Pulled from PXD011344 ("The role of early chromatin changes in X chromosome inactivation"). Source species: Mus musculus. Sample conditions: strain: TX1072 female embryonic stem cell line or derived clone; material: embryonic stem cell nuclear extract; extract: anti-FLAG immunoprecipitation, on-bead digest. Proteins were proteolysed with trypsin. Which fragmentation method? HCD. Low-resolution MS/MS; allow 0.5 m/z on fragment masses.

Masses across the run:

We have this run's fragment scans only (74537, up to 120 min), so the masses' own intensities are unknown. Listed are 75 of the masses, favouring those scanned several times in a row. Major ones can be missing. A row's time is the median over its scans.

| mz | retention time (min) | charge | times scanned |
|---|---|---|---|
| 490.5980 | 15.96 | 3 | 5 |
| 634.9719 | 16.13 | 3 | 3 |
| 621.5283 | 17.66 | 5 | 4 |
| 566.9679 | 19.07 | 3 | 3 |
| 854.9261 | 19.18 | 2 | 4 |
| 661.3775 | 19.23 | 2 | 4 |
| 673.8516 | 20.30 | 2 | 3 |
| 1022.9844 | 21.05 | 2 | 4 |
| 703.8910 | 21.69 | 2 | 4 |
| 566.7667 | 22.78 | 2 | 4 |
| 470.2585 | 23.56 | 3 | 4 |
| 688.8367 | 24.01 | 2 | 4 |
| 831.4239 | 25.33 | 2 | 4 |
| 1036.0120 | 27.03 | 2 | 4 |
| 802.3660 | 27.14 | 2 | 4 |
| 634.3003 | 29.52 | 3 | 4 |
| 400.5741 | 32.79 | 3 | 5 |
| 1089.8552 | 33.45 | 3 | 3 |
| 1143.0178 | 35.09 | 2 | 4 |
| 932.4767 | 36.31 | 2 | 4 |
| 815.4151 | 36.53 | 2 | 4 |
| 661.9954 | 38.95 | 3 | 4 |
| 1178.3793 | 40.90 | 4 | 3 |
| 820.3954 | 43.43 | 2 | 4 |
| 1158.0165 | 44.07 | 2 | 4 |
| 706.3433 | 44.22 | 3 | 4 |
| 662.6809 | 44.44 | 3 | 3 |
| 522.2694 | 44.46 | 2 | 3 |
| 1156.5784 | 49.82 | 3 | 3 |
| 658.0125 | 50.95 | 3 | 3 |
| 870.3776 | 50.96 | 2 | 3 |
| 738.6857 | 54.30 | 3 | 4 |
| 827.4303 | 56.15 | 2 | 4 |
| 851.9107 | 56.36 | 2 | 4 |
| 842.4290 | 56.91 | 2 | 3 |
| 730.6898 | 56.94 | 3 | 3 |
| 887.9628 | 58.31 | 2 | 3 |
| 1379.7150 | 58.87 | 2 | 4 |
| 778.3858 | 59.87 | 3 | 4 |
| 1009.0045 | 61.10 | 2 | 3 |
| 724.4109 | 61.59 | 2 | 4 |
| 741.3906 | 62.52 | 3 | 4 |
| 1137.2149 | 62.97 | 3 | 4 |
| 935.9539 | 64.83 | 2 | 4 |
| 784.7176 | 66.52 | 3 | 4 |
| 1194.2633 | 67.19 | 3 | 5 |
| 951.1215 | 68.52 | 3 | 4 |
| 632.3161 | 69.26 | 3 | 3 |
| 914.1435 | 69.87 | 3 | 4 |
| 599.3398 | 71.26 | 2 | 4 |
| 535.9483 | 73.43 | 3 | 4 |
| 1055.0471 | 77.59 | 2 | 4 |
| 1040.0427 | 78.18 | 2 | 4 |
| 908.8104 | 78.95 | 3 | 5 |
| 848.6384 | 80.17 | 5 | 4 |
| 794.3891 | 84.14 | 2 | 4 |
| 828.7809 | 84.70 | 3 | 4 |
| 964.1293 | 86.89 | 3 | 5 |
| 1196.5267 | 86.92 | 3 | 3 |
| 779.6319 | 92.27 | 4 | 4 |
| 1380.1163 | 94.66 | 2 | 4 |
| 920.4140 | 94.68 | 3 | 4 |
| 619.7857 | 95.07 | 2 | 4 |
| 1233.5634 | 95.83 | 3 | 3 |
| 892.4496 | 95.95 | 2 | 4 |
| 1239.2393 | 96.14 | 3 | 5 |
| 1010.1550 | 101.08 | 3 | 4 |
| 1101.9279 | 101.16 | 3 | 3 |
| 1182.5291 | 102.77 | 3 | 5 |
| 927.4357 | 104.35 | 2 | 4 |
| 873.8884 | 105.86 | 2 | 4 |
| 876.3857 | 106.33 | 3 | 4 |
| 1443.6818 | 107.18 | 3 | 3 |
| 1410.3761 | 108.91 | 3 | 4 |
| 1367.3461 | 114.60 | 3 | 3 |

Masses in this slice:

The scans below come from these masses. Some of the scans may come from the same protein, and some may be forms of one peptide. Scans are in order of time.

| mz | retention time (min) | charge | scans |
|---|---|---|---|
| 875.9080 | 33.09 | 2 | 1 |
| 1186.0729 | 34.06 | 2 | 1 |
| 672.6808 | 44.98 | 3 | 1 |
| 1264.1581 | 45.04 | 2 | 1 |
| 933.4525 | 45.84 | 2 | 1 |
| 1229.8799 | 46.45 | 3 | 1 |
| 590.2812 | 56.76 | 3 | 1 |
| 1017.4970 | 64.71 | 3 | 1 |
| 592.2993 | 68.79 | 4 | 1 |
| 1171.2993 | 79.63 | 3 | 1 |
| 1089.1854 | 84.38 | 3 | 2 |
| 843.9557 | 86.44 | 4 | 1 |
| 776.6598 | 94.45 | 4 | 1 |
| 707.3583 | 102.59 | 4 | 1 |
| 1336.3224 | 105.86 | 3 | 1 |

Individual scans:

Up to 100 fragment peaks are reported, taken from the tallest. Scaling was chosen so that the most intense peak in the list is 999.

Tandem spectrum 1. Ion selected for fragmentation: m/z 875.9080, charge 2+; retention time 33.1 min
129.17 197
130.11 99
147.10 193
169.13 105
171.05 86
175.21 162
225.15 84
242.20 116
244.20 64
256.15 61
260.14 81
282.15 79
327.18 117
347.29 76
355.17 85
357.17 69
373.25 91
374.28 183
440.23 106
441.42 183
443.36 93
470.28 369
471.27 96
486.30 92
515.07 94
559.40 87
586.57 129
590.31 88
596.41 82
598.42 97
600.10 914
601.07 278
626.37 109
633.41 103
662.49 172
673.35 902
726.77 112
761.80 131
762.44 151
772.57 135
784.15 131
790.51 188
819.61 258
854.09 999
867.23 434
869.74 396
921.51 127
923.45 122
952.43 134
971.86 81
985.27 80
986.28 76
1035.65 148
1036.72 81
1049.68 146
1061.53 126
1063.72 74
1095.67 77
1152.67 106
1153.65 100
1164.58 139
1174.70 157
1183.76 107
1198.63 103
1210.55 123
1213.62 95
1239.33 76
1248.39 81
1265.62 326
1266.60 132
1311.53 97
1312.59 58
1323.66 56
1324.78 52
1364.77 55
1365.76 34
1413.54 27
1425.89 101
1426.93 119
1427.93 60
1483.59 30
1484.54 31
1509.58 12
Top hit: unknown

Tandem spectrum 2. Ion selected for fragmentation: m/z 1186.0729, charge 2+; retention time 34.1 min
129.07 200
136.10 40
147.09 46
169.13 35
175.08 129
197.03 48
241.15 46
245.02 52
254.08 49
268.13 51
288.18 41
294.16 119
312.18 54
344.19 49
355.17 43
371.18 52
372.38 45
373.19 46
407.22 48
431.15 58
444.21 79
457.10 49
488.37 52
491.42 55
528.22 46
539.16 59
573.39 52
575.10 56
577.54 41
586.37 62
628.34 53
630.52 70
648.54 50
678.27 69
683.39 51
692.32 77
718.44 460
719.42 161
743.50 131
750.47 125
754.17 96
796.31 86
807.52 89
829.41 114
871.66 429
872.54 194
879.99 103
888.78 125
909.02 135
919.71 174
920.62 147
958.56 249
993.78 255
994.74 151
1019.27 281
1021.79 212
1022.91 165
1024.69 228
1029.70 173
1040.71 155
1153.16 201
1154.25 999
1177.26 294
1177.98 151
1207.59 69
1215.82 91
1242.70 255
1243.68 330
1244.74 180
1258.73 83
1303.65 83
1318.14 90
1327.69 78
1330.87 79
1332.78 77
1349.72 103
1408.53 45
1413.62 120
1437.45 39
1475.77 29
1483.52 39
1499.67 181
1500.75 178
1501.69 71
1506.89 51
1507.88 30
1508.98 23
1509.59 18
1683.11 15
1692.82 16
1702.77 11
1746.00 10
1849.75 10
Top hit: AATEALGEKSPEGTTVSGYDIM(+15.99)K (confidence 0.99)
Annotated peaks: b9+ 871.66 | p-H2O++ 1177.26 | b10+ 958.56 | y1-H2O+ 129.07 | b9+ M+1 872.54 | y9+ 1029.70 | p-NH3++ 1177.98 | b8+ 743.50 | y13+ 1413.62 | y2+ 294.16 | y7+ 829.41 | b5+ 444.21 | a7+ 586.37 | y3+ 407.22 | y1+ 147.09 | b4+ 373.19 | b4-H2O+ 355.17 | Imm-Y 136.10

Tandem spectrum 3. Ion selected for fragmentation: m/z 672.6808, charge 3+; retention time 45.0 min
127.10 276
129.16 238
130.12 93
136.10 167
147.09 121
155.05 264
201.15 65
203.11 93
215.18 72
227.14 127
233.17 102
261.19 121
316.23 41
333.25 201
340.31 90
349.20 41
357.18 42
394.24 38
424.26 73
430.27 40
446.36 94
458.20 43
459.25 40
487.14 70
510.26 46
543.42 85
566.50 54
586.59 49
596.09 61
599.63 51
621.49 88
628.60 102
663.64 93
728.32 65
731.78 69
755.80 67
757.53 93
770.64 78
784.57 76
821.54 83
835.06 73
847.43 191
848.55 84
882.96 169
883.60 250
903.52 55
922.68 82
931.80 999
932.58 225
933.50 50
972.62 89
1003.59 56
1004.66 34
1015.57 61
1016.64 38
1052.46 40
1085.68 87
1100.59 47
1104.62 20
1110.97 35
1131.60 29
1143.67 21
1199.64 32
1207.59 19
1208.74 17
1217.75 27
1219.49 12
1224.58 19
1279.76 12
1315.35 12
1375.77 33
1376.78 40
Top hit: GPPPEYPFKGVPSQSVVCK (confidence 0.99)
Annotated peaks: y17++ 931.80 | a2+ 127.10 | b2+ 155.05 | y1-H2O+ 129.16 | y8+ 847.43 | y16++ 882.96 | Imm-Y 136.10 | y1+ 147.09 | y2-NH3+ 233.17 | y17+++ 621.49 | y8+ M+1 848.55 | y17-H2O++ 922.68 | y8++ 424.26 | y10+ 1003.59 | y11++ 566.50 | y4-H2O+ 430.27 | b10-H2O+ 1052.46 | y10+ M+1 1004.66 | y13+ 1375.77 | y11+ 1131.60

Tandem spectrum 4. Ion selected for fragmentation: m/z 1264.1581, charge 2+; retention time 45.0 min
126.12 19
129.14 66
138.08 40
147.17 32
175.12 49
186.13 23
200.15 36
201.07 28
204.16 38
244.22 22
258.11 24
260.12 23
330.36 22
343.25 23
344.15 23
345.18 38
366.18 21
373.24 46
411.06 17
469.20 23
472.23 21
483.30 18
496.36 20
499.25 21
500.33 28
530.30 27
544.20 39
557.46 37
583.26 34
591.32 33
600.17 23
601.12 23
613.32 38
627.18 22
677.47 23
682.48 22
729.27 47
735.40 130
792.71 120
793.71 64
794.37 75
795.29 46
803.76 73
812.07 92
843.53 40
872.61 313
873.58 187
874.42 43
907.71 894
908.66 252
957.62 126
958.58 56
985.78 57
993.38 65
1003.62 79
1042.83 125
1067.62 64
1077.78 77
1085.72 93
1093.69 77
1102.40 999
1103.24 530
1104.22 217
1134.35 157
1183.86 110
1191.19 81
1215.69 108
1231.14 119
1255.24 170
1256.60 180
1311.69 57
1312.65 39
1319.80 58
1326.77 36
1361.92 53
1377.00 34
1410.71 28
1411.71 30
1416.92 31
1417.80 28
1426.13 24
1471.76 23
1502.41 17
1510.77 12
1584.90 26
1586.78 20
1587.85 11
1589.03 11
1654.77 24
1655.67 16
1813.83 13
Top hit: AQQDTGKPTQKQPMDPALSMLIK picked at isotope +1 (confidence 0.95)
Annotated peaks: y8+ 872.61 | y8+ M+1 873.58 | b21++ 1134.35 | y19++ 1042.83 | b11+ 1183.86 | y11+ 1215.69 | y1-H2O+ 129.14 | b12+ 1311.69 | b7+ 729.27 | y3+ 373.24 | b5+ 544.20 | b12+ M+1 1312.65 | b2+ 200.15 | y12-NH3+ 1326.77 | b6-H2O+ 583.26 | y5+ 591.32 | y1+ 147.17 | b15+ 1654.77 | y2+ 260.12 | y13+ 1471.76 | b15+ M+1 1655.67

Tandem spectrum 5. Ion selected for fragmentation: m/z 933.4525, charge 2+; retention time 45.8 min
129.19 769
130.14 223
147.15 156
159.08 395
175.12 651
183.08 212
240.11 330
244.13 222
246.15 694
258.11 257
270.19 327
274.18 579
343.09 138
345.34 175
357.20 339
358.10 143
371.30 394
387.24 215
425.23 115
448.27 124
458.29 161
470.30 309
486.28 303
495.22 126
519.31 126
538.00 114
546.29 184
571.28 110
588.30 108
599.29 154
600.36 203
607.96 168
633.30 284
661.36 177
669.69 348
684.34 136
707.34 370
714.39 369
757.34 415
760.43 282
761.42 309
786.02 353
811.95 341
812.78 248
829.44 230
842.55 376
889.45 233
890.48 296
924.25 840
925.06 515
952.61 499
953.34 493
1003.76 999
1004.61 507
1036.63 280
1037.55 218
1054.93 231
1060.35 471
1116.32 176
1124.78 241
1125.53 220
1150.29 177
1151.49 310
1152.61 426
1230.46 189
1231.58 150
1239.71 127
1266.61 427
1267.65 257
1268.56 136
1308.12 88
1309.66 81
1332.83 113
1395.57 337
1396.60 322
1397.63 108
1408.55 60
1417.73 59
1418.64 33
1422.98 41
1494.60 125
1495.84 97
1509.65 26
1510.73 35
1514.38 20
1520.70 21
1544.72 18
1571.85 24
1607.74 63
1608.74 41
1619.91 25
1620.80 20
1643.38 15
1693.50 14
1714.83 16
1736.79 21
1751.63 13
Top hit: KELVEDDFEVNVSDAR picked at isotope +1 (confidence 0.99)
Annotated peaks: p-H2O++ 924.25 | y2+ 246.15 | y1+ 175.12 | y11+ 1266.61 | b3+ 371.30 | b6+ 714.39 | y12+ 1395.57 | b2-H2O+ 240.11 | y12+ M+1 1396.60 | y10+ 1151.49 | b4+ 470.30 | y7+ 760.43 | y9+ 1036.63 | b2+ 258.11 | y11+ M+1 1267.65 | y8+ 889.45 | b7+ 829.44 | y9+ M+1 1037.55 | y6+ 661.36 | b5+ 599.29 | y3-H2O+ or a3+ 343.09 | y13+ 1494.60 | y4+ 448.27 | a5+ 571.28 | y14+ 1607.74 | b12+ 1417.73 | y14+ M+1 1608.74 | b12+ M+1 1418.64 | b14+ 1619.91 | y15+ 1736.79 | b14+ M+1 1620.80

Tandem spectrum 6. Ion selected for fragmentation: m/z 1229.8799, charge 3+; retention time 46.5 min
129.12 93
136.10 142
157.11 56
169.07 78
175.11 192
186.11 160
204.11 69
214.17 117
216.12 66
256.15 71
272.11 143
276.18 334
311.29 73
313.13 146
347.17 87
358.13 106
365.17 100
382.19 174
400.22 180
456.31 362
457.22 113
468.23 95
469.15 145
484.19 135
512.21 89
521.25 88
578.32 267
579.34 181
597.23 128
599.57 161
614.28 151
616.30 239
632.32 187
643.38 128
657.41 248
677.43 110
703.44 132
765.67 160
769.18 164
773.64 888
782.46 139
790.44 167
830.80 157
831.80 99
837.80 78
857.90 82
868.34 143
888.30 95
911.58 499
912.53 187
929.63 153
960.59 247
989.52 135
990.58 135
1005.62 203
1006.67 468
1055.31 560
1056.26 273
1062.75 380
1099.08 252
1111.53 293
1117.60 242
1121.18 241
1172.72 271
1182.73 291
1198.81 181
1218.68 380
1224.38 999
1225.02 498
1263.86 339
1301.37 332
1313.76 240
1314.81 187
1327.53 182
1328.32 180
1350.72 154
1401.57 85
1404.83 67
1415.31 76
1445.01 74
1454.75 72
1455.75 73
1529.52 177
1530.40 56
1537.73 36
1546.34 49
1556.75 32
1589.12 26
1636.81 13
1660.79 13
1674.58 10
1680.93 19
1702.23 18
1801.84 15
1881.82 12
Top hit: YSNFSSNSFQSSRPSPGPSGSPSYASSFSSPQDTR (confidence 0.99)
Annotated peaks: y20++ 1006.67 | y25++ 1263.86 | y2+ 276.18 | y10+ 1111.53 | y11+ 1182.73 | y5+ 616.30 | y1+ 175.11 | y26++ or y12-H2O+ 1327.53 | y14+ 1529.52 | y7+ 790.44 | y14++ 765.67 | y18++ 929.63 | y8++ 469.15 | Imm-Y 136.10 | b7-H2O+ 782.46 | a4+ 484.19 | y6+ 703.44 | b3+ 365.17 | b4+ 512.21 | b3-H2O+ 347.17 | y27++ 1401.57 | y28++ 1445.01 | y14+ M+1 1530.40 | y1-H2O+ 157.11 | y31++ 1589.12

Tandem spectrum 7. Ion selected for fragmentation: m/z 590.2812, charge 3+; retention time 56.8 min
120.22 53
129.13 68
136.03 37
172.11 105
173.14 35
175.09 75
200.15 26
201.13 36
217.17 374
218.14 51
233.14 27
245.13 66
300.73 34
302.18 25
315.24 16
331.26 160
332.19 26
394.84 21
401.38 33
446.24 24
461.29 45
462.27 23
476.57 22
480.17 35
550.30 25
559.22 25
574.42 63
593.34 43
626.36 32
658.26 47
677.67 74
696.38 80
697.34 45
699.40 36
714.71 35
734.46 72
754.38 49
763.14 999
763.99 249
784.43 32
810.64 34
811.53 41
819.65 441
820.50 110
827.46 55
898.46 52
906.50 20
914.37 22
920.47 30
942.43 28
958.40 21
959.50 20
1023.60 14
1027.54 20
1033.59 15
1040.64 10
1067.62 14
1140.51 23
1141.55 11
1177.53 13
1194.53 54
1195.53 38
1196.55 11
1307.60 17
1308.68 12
Top hit: MLGNGRLEAMCFDGVR (confidence 0.99)
Annotated peaks: y14++ 763.14 | y15++ 819.65 | a2+ 217.17 | y3+ 331.26 | y6+ 696.38 | y1+ 175.09 | y13++ 734.46 | b2+ 245.13 | y7+ 827.46 | Imm-F 120.22 | y8+ 898.46 | y6+ M+1 697.34 | y5+ 593.34 | b9+ 942.43 | b3+ 302.18 | y4+ 446.24 | y10+ 1140.51 | y9+ 1027.54 | y10+ M+1 1141.55

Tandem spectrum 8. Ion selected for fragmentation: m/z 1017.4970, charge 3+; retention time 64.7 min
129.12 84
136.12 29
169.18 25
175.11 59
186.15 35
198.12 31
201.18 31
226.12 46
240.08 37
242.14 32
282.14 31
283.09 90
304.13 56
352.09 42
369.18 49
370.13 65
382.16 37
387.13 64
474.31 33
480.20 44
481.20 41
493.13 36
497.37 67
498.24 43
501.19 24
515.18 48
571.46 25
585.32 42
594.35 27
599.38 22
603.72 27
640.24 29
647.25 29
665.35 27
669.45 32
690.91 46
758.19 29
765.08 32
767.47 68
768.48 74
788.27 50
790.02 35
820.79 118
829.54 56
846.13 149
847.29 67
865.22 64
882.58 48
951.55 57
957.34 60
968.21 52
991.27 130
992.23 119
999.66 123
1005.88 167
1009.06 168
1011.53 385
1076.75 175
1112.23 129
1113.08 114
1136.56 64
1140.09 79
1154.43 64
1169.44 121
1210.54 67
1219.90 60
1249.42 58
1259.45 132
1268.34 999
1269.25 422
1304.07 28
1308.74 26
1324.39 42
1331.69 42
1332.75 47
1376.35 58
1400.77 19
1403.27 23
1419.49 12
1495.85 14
Top hit: QGNSQPTNASEYNAAALMELLREKEER picked at isotope +1 (confidence 0.95)
Annotated peaks: y22++ 1268.34 | p-H2O+++ 1011.53 | y18++ 1076.75 | y22+++ or y6+ 846.13 | b12-H2O+ or y22-H2O++ 1259.45 | y19++ 1112.23 | y20++ 1169.44 | b3-NH3+ 283.09 | b15++ 767.47 | b4-NH3+ 370.13 | b4+ 387.13 | y21++ 1219.90 | y1+ 175.11 | y2+ 304.13 | b4-H2O+ 369.18 | b5+ 515.18 | y10+ 1332.75 | b2+ 186.15 | b3-H2O+ 282.14 | Imm-Y 136.12 | b6-H2O+ 594.35

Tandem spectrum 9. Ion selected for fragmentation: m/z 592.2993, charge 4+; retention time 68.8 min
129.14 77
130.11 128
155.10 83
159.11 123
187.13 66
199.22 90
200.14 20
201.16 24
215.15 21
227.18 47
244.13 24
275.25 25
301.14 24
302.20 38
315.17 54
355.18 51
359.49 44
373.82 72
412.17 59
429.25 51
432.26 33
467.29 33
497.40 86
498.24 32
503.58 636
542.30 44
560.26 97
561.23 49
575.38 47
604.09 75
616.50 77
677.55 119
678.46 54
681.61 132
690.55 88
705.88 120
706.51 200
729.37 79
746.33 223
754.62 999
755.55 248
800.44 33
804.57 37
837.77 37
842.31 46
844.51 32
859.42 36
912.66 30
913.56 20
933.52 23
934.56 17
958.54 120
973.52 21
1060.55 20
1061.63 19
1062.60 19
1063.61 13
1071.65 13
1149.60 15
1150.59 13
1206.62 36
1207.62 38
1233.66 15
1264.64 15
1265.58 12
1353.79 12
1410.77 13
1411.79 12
Top hit: QWNMWIPGFGSEEIRPYKK (confidence 0.99)
Annotated peaks: y13++ 754.62 | y13+++ 503.58 | b5+ 746.33 | y1-NH3+ 130.11 | Imm-W 159.11 | y12++ 705.88 | y11++ 677.55 | b4+ 560.26 | y13-H2O+++ 497.40 | b5-NH3+ 729.37 | y1-H2O+ 129.14 | y10++ 604.09 | b3-NH3+ 412.17 | b2+ 315.17 | b3+ 429.25 | y9++ 575.38 | b6-NH3+ 842.31 | b4-H2O+ 542.30 | y6+ 804.57 | b6+ 859.42 | y10+ 1206.62 | y7++ 467.29 | y2+ 275.25 | y7+ 933.52 | y8+ 1062.60 | y7+ M+1 934.56 | y9+ 1149.60 | y9+ M+1 1150.59 | y8+ M+1 1063.61 | y12+ 1410.77 | y12+ M+1 1411.79 | y11+ 1353.79

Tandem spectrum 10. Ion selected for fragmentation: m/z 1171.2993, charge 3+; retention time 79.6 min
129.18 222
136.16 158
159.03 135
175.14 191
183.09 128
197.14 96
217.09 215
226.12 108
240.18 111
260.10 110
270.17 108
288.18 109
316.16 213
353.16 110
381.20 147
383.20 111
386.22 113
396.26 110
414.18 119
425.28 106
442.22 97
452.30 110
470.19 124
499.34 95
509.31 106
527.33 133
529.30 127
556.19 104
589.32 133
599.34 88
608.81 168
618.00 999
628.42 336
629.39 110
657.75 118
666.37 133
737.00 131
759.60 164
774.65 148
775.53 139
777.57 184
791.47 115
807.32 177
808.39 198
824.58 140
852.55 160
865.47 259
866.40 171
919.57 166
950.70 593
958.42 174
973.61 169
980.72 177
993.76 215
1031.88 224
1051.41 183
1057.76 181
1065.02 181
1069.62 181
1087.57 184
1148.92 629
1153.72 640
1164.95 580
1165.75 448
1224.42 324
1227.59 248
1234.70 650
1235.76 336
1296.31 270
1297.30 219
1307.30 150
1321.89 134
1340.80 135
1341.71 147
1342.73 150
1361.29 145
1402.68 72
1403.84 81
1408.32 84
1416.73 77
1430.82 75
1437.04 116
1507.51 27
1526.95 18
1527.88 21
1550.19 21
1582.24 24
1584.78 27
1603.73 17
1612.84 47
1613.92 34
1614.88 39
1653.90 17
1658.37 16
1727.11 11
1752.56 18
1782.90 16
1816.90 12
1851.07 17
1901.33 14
Top hit: GSLGVLLGGDYRVEPVPSTPSPVPPSTPLLSAHSK (confidence 0.90)
Annotated peaks: y12++ 618.00 | y12+ 1234.70 | y23-H2O++ 1153.72 | y19++ 950.70 | y12+ M+1 1235.76 | y1-H2O+ 129.18 | y2-NH3+ 217.09 | y28+++ 958.42 | y15++ 759.60 | y8+ 852.55 | Imm-Y 136.16 | b6+ 527.33 | y5+ 529.30 | b5+ 414.18 | y28++ 1437.04 | a5+ 386.22 | b3-H2O+ 240.18 | y3-H2O+ 353.16 | b5-H2O+ 396.26 | y4-NH3+ 425.28 | b6-H2O+ 509.31 | y4+ 442.22 | a6+ 499.34 | y27++ 1408.32 | b14+ 1416.73 | y14+ 1430.82 | b16+ 1612.84 | y16+ 1614.88 | b16+ M+1 1613.92 | a16+ 1584.78 | y30++ 1550.19

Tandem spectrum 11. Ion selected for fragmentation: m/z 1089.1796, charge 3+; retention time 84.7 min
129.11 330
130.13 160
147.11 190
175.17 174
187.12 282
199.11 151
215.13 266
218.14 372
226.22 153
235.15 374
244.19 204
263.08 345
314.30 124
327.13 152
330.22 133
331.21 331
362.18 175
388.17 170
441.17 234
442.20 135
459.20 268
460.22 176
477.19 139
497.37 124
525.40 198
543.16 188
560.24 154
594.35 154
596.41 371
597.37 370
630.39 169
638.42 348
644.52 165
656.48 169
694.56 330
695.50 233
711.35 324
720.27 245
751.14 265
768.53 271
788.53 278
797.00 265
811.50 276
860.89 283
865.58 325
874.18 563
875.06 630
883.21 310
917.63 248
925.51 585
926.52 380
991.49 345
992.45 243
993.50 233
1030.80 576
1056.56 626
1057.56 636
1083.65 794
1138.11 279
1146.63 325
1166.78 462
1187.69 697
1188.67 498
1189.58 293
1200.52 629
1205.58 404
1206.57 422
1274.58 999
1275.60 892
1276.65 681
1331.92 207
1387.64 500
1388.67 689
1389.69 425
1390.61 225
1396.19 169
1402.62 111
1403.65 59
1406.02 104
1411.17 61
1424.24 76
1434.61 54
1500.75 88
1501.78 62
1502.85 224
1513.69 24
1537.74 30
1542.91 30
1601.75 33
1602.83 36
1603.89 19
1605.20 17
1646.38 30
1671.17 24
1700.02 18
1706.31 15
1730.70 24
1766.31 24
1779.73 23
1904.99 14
Top hit: MMVDKDGDVTITNDGATILSMMDVDHQIAK picked at isotope +1 (confidence 0.75) / MMVDKDGDVTITNDGATILSMMDVDHQ(+0.98)IAK (confidence 0.10)
A deamidated peptide is hard to tell from a heavier isotope of the unmodified one.
Annotated peaks (first sequence): y11+ 1274.58 | y11+ M+1 1275.60 | y9+ 1056.56 | y8+ 925.51 | y19++ 1030.80 | y12+ 1387.64 | b11+ 1205.58 | y8+ M+1 926.52 | a2+ 235.15 | y2+ 218.14 | y5+ 596.41 | b9+ 991.49 | b2+ 263.08 | y3+ 331.21 | y12++ 694.56 | y1-H2O+ 129.11 | y16++ 865.58 | y6+ 711.35 | b17++ 883.21 | b14++ 768.53 | b4-H2O+ or y4+ 459.20 | b15++ 797.00 | y13++ 751.14 | b6+ 720.27 | b9+ M+1 992.45 | y1+ 147.11 | b3+ 362.18 | y10++ or b11-H2O++ 594.35 | b4+ 477.19 | y3-NH3+ 314.30 | b13-H2O+ 1402.62 | y13+ 1500.75 | y14+ M+1 1602.83 | y14+ 1601.75

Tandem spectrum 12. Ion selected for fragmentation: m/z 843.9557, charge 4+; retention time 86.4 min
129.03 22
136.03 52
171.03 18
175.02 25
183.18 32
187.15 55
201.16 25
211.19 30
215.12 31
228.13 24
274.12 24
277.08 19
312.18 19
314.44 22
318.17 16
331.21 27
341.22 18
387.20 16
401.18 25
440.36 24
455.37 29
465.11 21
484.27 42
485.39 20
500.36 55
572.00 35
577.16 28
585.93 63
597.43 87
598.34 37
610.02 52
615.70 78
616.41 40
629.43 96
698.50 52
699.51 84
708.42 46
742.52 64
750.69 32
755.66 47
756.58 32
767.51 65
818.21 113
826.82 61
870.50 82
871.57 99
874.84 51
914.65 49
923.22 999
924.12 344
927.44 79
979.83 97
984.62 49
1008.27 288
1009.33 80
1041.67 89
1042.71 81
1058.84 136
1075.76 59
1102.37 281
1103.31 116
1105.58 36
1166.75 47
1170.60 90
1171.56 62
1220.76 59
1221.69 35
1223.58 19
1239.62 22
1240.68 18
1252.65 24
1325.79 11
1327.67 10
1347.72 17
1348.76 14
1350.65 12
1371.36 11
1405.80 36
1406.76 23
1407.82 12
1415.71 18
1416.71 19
Top hit: LRTLLTGDGGGESTGLPLTQGKDAYELEVLLR (confidence 0.99)
Annotated peaks: y16++ 923.22 | y18++ 1008.27 | y20++ 1102.37 | y19++ 1058.84 | y14++ 818.21 | y7+ 871.57 | y17++ 979.83 | y5+ 629.43 | b12+ 1170.60 | b11+ 1041.67 | b5+ 597.43 | b15-H2O++ 699.51 | b8+ 870.50 | b9+ 927.44 | y13++ 767.51 | y6+ 742.52 | b12++ 585.93 | b12+ M+1 1171.56 | y10+ 1220.76 | y4+ 500.36 | b6+ 698.50 | Imm-Y 136.03 | b10+ 984.62 | y21++ 1166.75 | b15++ 708.42 | b4+ 484.27 | b5+ M+1 598.34 | y9+ 1105.58 | y12+ 1405.80 | y10+ M+1 1221.69 | y3+ 401.18 | y1+ 175.02 | y3++ 201.16 | y12+ M+1 1406.76 | b13-H2O+ 1239.62 | b15+ M+1 1416.71 | b15+ 1415.71

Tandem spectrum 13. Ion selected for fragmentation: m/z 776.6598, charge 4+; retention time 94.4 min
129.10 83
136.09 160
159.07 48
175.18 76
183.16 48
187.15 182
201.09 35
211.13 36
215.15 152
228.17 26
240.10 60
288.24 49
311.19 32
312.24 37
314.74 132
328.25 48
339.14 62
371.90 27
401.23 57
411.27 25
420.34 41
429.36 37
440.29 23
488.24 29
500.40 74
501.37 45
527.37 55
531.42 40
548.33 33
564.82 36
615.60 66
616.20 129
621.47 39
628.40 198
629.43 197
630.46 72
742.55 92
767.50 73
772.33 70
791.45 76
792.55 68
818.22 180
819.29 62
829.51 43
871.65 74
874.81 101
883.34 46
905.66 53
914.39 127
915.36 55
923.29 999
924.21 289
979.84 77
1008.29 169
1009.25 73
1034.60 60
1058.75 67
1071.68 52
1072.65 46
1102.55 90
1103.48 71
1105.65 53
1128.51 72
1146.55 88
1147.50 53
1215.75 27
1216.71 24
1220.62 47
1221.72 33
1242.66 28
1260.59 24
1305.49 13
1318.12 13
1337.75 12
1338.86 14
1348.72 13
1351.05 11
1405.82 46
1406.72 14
Compared with scan 12, the neutral mass is about 269.18 Da lighter. Shared peaks include scan 12's y10+, y12+, y13++, y14++, y16++, y18++, y19++ and y20++. Shifted by that mass: scan 12's b4+ to 215.15 (b2+ here), b5+ to 328.25 (b3+ here), b6+ to 429.36 (b4+ here), b15+ to 1146.55 (b13+ here).
Top hit: TLLTGDGGGESTGLPLTQGKDAYELEVLLR (confidence 0.99)
Annotated peaks: y16++ 923.29 | y5+ 629.43 | a2+ 187.15 | y14++ 818.22 | y18++ 1008.29 | Imm-Y 136.09 | b2+ 215.15 | y16-H2O++ or y16-NH3++ 914.39 | y15++ 874.81 | y6+ 742.55 | y20++ 1102.55 | b13+ 1146.55 | y1+ 175.18 | y7+ 871.65 | y4+ 500.40 | y13++ 767.50 | b13-H2O+ 1128.51 | y5+ M+1 630.46 | y19++ 1058.75 | y8+ 1034.60 | b13+ M+1 1147.50 | y9+ 1105.65 | y2+ 288.24 | b3+ 328.25 | y10+ 1220.62 | y12+ 1405.82 | b4+ 429.36 | y10+ M+1 1221.72 | y6++ 371.90 | b4-H2O+ 411.27 | y12+ M+1 1406.72 | y11+ 1348.72

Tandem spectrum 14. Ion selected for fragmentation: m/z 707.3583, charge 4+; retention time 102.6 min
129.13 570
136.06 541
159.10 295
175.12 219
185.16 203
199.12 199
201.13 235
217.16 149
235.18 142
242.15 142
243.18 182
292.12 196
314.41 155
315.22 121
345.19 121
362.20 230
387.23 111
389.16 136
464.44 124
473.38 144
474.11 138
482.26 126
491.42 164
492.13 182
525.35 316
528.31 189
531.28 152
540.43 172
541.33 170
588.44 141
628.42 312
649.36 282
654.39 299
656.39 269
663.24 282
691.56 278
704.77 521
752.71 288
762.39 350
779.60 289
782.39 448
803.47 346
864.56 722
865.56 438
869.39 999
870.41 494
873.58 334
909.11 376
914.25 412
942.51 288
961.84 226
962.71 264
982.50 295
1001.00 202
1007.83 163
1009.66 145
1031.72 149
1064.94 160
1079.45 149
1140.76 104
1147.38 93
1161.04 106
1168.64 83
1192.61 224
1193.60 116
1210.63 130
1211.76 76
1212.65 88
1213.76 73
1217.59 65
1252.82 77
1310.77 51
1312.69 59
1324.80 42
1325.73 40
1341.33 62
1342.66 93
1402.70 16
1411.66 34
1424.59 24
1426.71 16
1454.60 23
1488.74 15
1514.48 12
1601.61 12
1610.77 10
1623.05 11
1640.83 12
Top hit: QYLEELQSVQRELEVLSEQYSQK (confidence 0.98)
Annotated peaks: y7+ 869.39 | b14-H2O++ 864.56 | y1-H2O+ 129.13 | Imm-Y 136.06 | y7+ M+1 870.41 | y6+ 782.39 | b15-H2O++ 914.25 | b14++ 873.58 | y4+ 525.35 | y8+ 982.50 | b12++ 752.71 | b5+ 663.24 | y3+ 362.20 | y16++ 961.84 | y10-H2O+ 1192.61 | b2+ 292.12 | y10+ 1210.63 | y3-NH3+ 345.19 | b3-H2O+ 387.23 | y19++ 1147.38

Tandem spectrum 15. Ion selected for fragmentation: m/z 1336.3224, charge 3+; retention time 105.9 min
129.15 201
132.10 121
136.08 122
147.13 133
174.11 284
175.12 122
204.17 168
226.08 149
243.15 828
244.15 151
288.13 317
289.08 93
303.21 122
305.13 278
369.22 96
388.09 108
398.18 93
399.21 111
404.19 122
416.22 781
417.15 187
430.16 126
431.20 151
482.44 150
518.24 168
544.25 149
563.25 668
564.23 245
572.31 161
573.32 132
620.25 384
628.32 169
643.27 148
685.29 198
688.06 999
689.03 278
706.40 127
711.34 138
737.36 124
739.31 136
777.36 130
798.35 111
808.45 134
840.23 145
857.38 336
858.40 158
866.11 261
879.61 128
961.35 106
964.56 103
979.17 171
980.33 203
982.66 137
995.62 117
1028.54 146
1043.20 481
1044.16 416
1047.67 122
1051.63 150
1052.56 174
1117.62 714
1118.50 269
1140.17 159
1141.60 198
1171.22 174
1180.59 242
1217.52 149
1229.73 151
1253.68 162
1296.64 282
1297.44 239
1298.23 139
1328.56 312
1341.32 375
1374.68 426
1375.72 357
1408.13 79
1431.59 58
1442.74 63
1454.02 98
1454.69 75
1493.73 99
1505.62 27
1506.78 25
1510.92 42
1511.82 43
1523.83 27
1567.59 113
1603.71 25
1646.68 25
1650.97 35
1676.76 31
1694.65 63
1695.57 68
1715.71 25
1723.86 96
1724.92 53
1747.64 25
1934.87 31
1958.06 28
Top hit: (+42.01)-MNQFGPSALINLSSFSSVKPEPASTPPQGSMANSTTVGK (confidence 0.99)
Annotated peaks: y14++ 688.06 | b3+ 416.22 | b4+ 563.25 | y21++ 1043.20 | y14+ 1374.68 | b5+ 620.25 | y14+ M+1 1375.72 | b8-H2O+ 857.38 | b2+ 288.13 | b12+ 1328.56 | b1+ 174.11 | y26++ 1296.64 | y18++ 866.11 | b4+ M+1 564.23 | y12+ 1180.59 | y1-H2O+ 129.15 | b3+ M+1 417.15 | y11+ 1052.56 | y20++ 979.17 | y2+ 204.17 | y1+ 147.13 | y8+ 777.36 | y7+ 706.40 | y3+ 303.21 | y4+ 404.19 | y10+ 995.62 | b3-NH3+ 399.21 | a3+ 388.09 | y29++ 1454.02 | b3-H2O+ 398.18 | y34++ 1694.65

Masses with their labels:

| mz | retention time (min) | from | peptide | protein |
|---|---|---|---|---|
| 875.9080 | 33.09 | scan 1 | unknown | - |
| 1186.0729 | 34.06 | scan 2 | AATEALGEKSPEGTTVSGYDIM(+15.99)K | Mprip |
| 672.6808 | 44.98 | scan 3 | GPPPEYPFKGVPSQSVVCK | Amot |
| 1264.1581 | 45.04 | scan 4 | AQQDTGKPTQKQPMDPALSMLIK picked at isotope +1 | Esf1 |
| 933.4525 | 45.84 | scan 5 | KELVEDDFEVNVSDAR picked at isotope +1 | Esf1 |
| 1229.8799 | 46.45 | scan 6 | YSNFSSNSFQSSRPSPGPSGSPSYASSFSSPQDTR | Fhod3 |
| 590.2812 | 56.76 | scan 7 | MLGNGRLEAMCFDGVR | Eif1a |
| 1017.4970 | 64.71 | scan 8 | QGNSQPTNASEYNAAALMELLREKEER picked at isotope +1 | Amot |
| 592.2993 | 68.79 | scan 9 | QWNMWIPGFGSEEIRPYKK | Taf12 |
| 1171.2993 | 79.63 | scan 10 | GSLGVLLGGDYRVEPVPSTPSPVPPSTPLLSAHSK | Amot |
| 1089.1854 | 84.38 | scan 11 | MMVDKDGDVTITNDGATILSMMDVDHQIAK picked at isotope +1 (uncertain) | Cct5 |
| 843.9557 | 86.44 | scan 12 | LRTLLTGDGGGESTGLPLTQGKDAYELEVLLR | Mprip |
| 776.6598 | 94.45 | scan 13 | TLLTGDGGGESTGLPLTQGKDAYELEVLLR | Mprip |
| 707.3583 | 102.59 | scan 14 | QYLEELQSVQRELEVLSEQYSQK | Mprip |
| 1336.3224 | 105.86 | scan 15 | (+42.01)-MNQFGPSALINLSSFSSVKPEPASTPPQGSMANSTTVGK | Taf12 |

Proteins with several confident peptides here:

- Scans 2, 12, 13 and 14: 4 peptides of Myosin phosphatase Rho-interacting protein (Mprip, P97434). These scans cover residues 807-829, 875-906 and 967-989 of its 1024 residues.
- Scans 3, 8 and 10: 3 peptides of Angiomotin (Amot, Q8VHG2). These scans cover residues 238-256, 623-649 and 801-835 of its 1126 residues.
- Scans 4 and 5: 2 peptides of ESF1 homolog (Esf1, Q3V1V3). These scans cover residues 740-755 and 805-827 of its 845 residues.
- Scans 9 and 15: 2 peptides of Transcription initiation factor TFIID subunit 12 (Taf12, Q8VE65). These scans cover residues 1-39 and 123-141 of its 161 residues.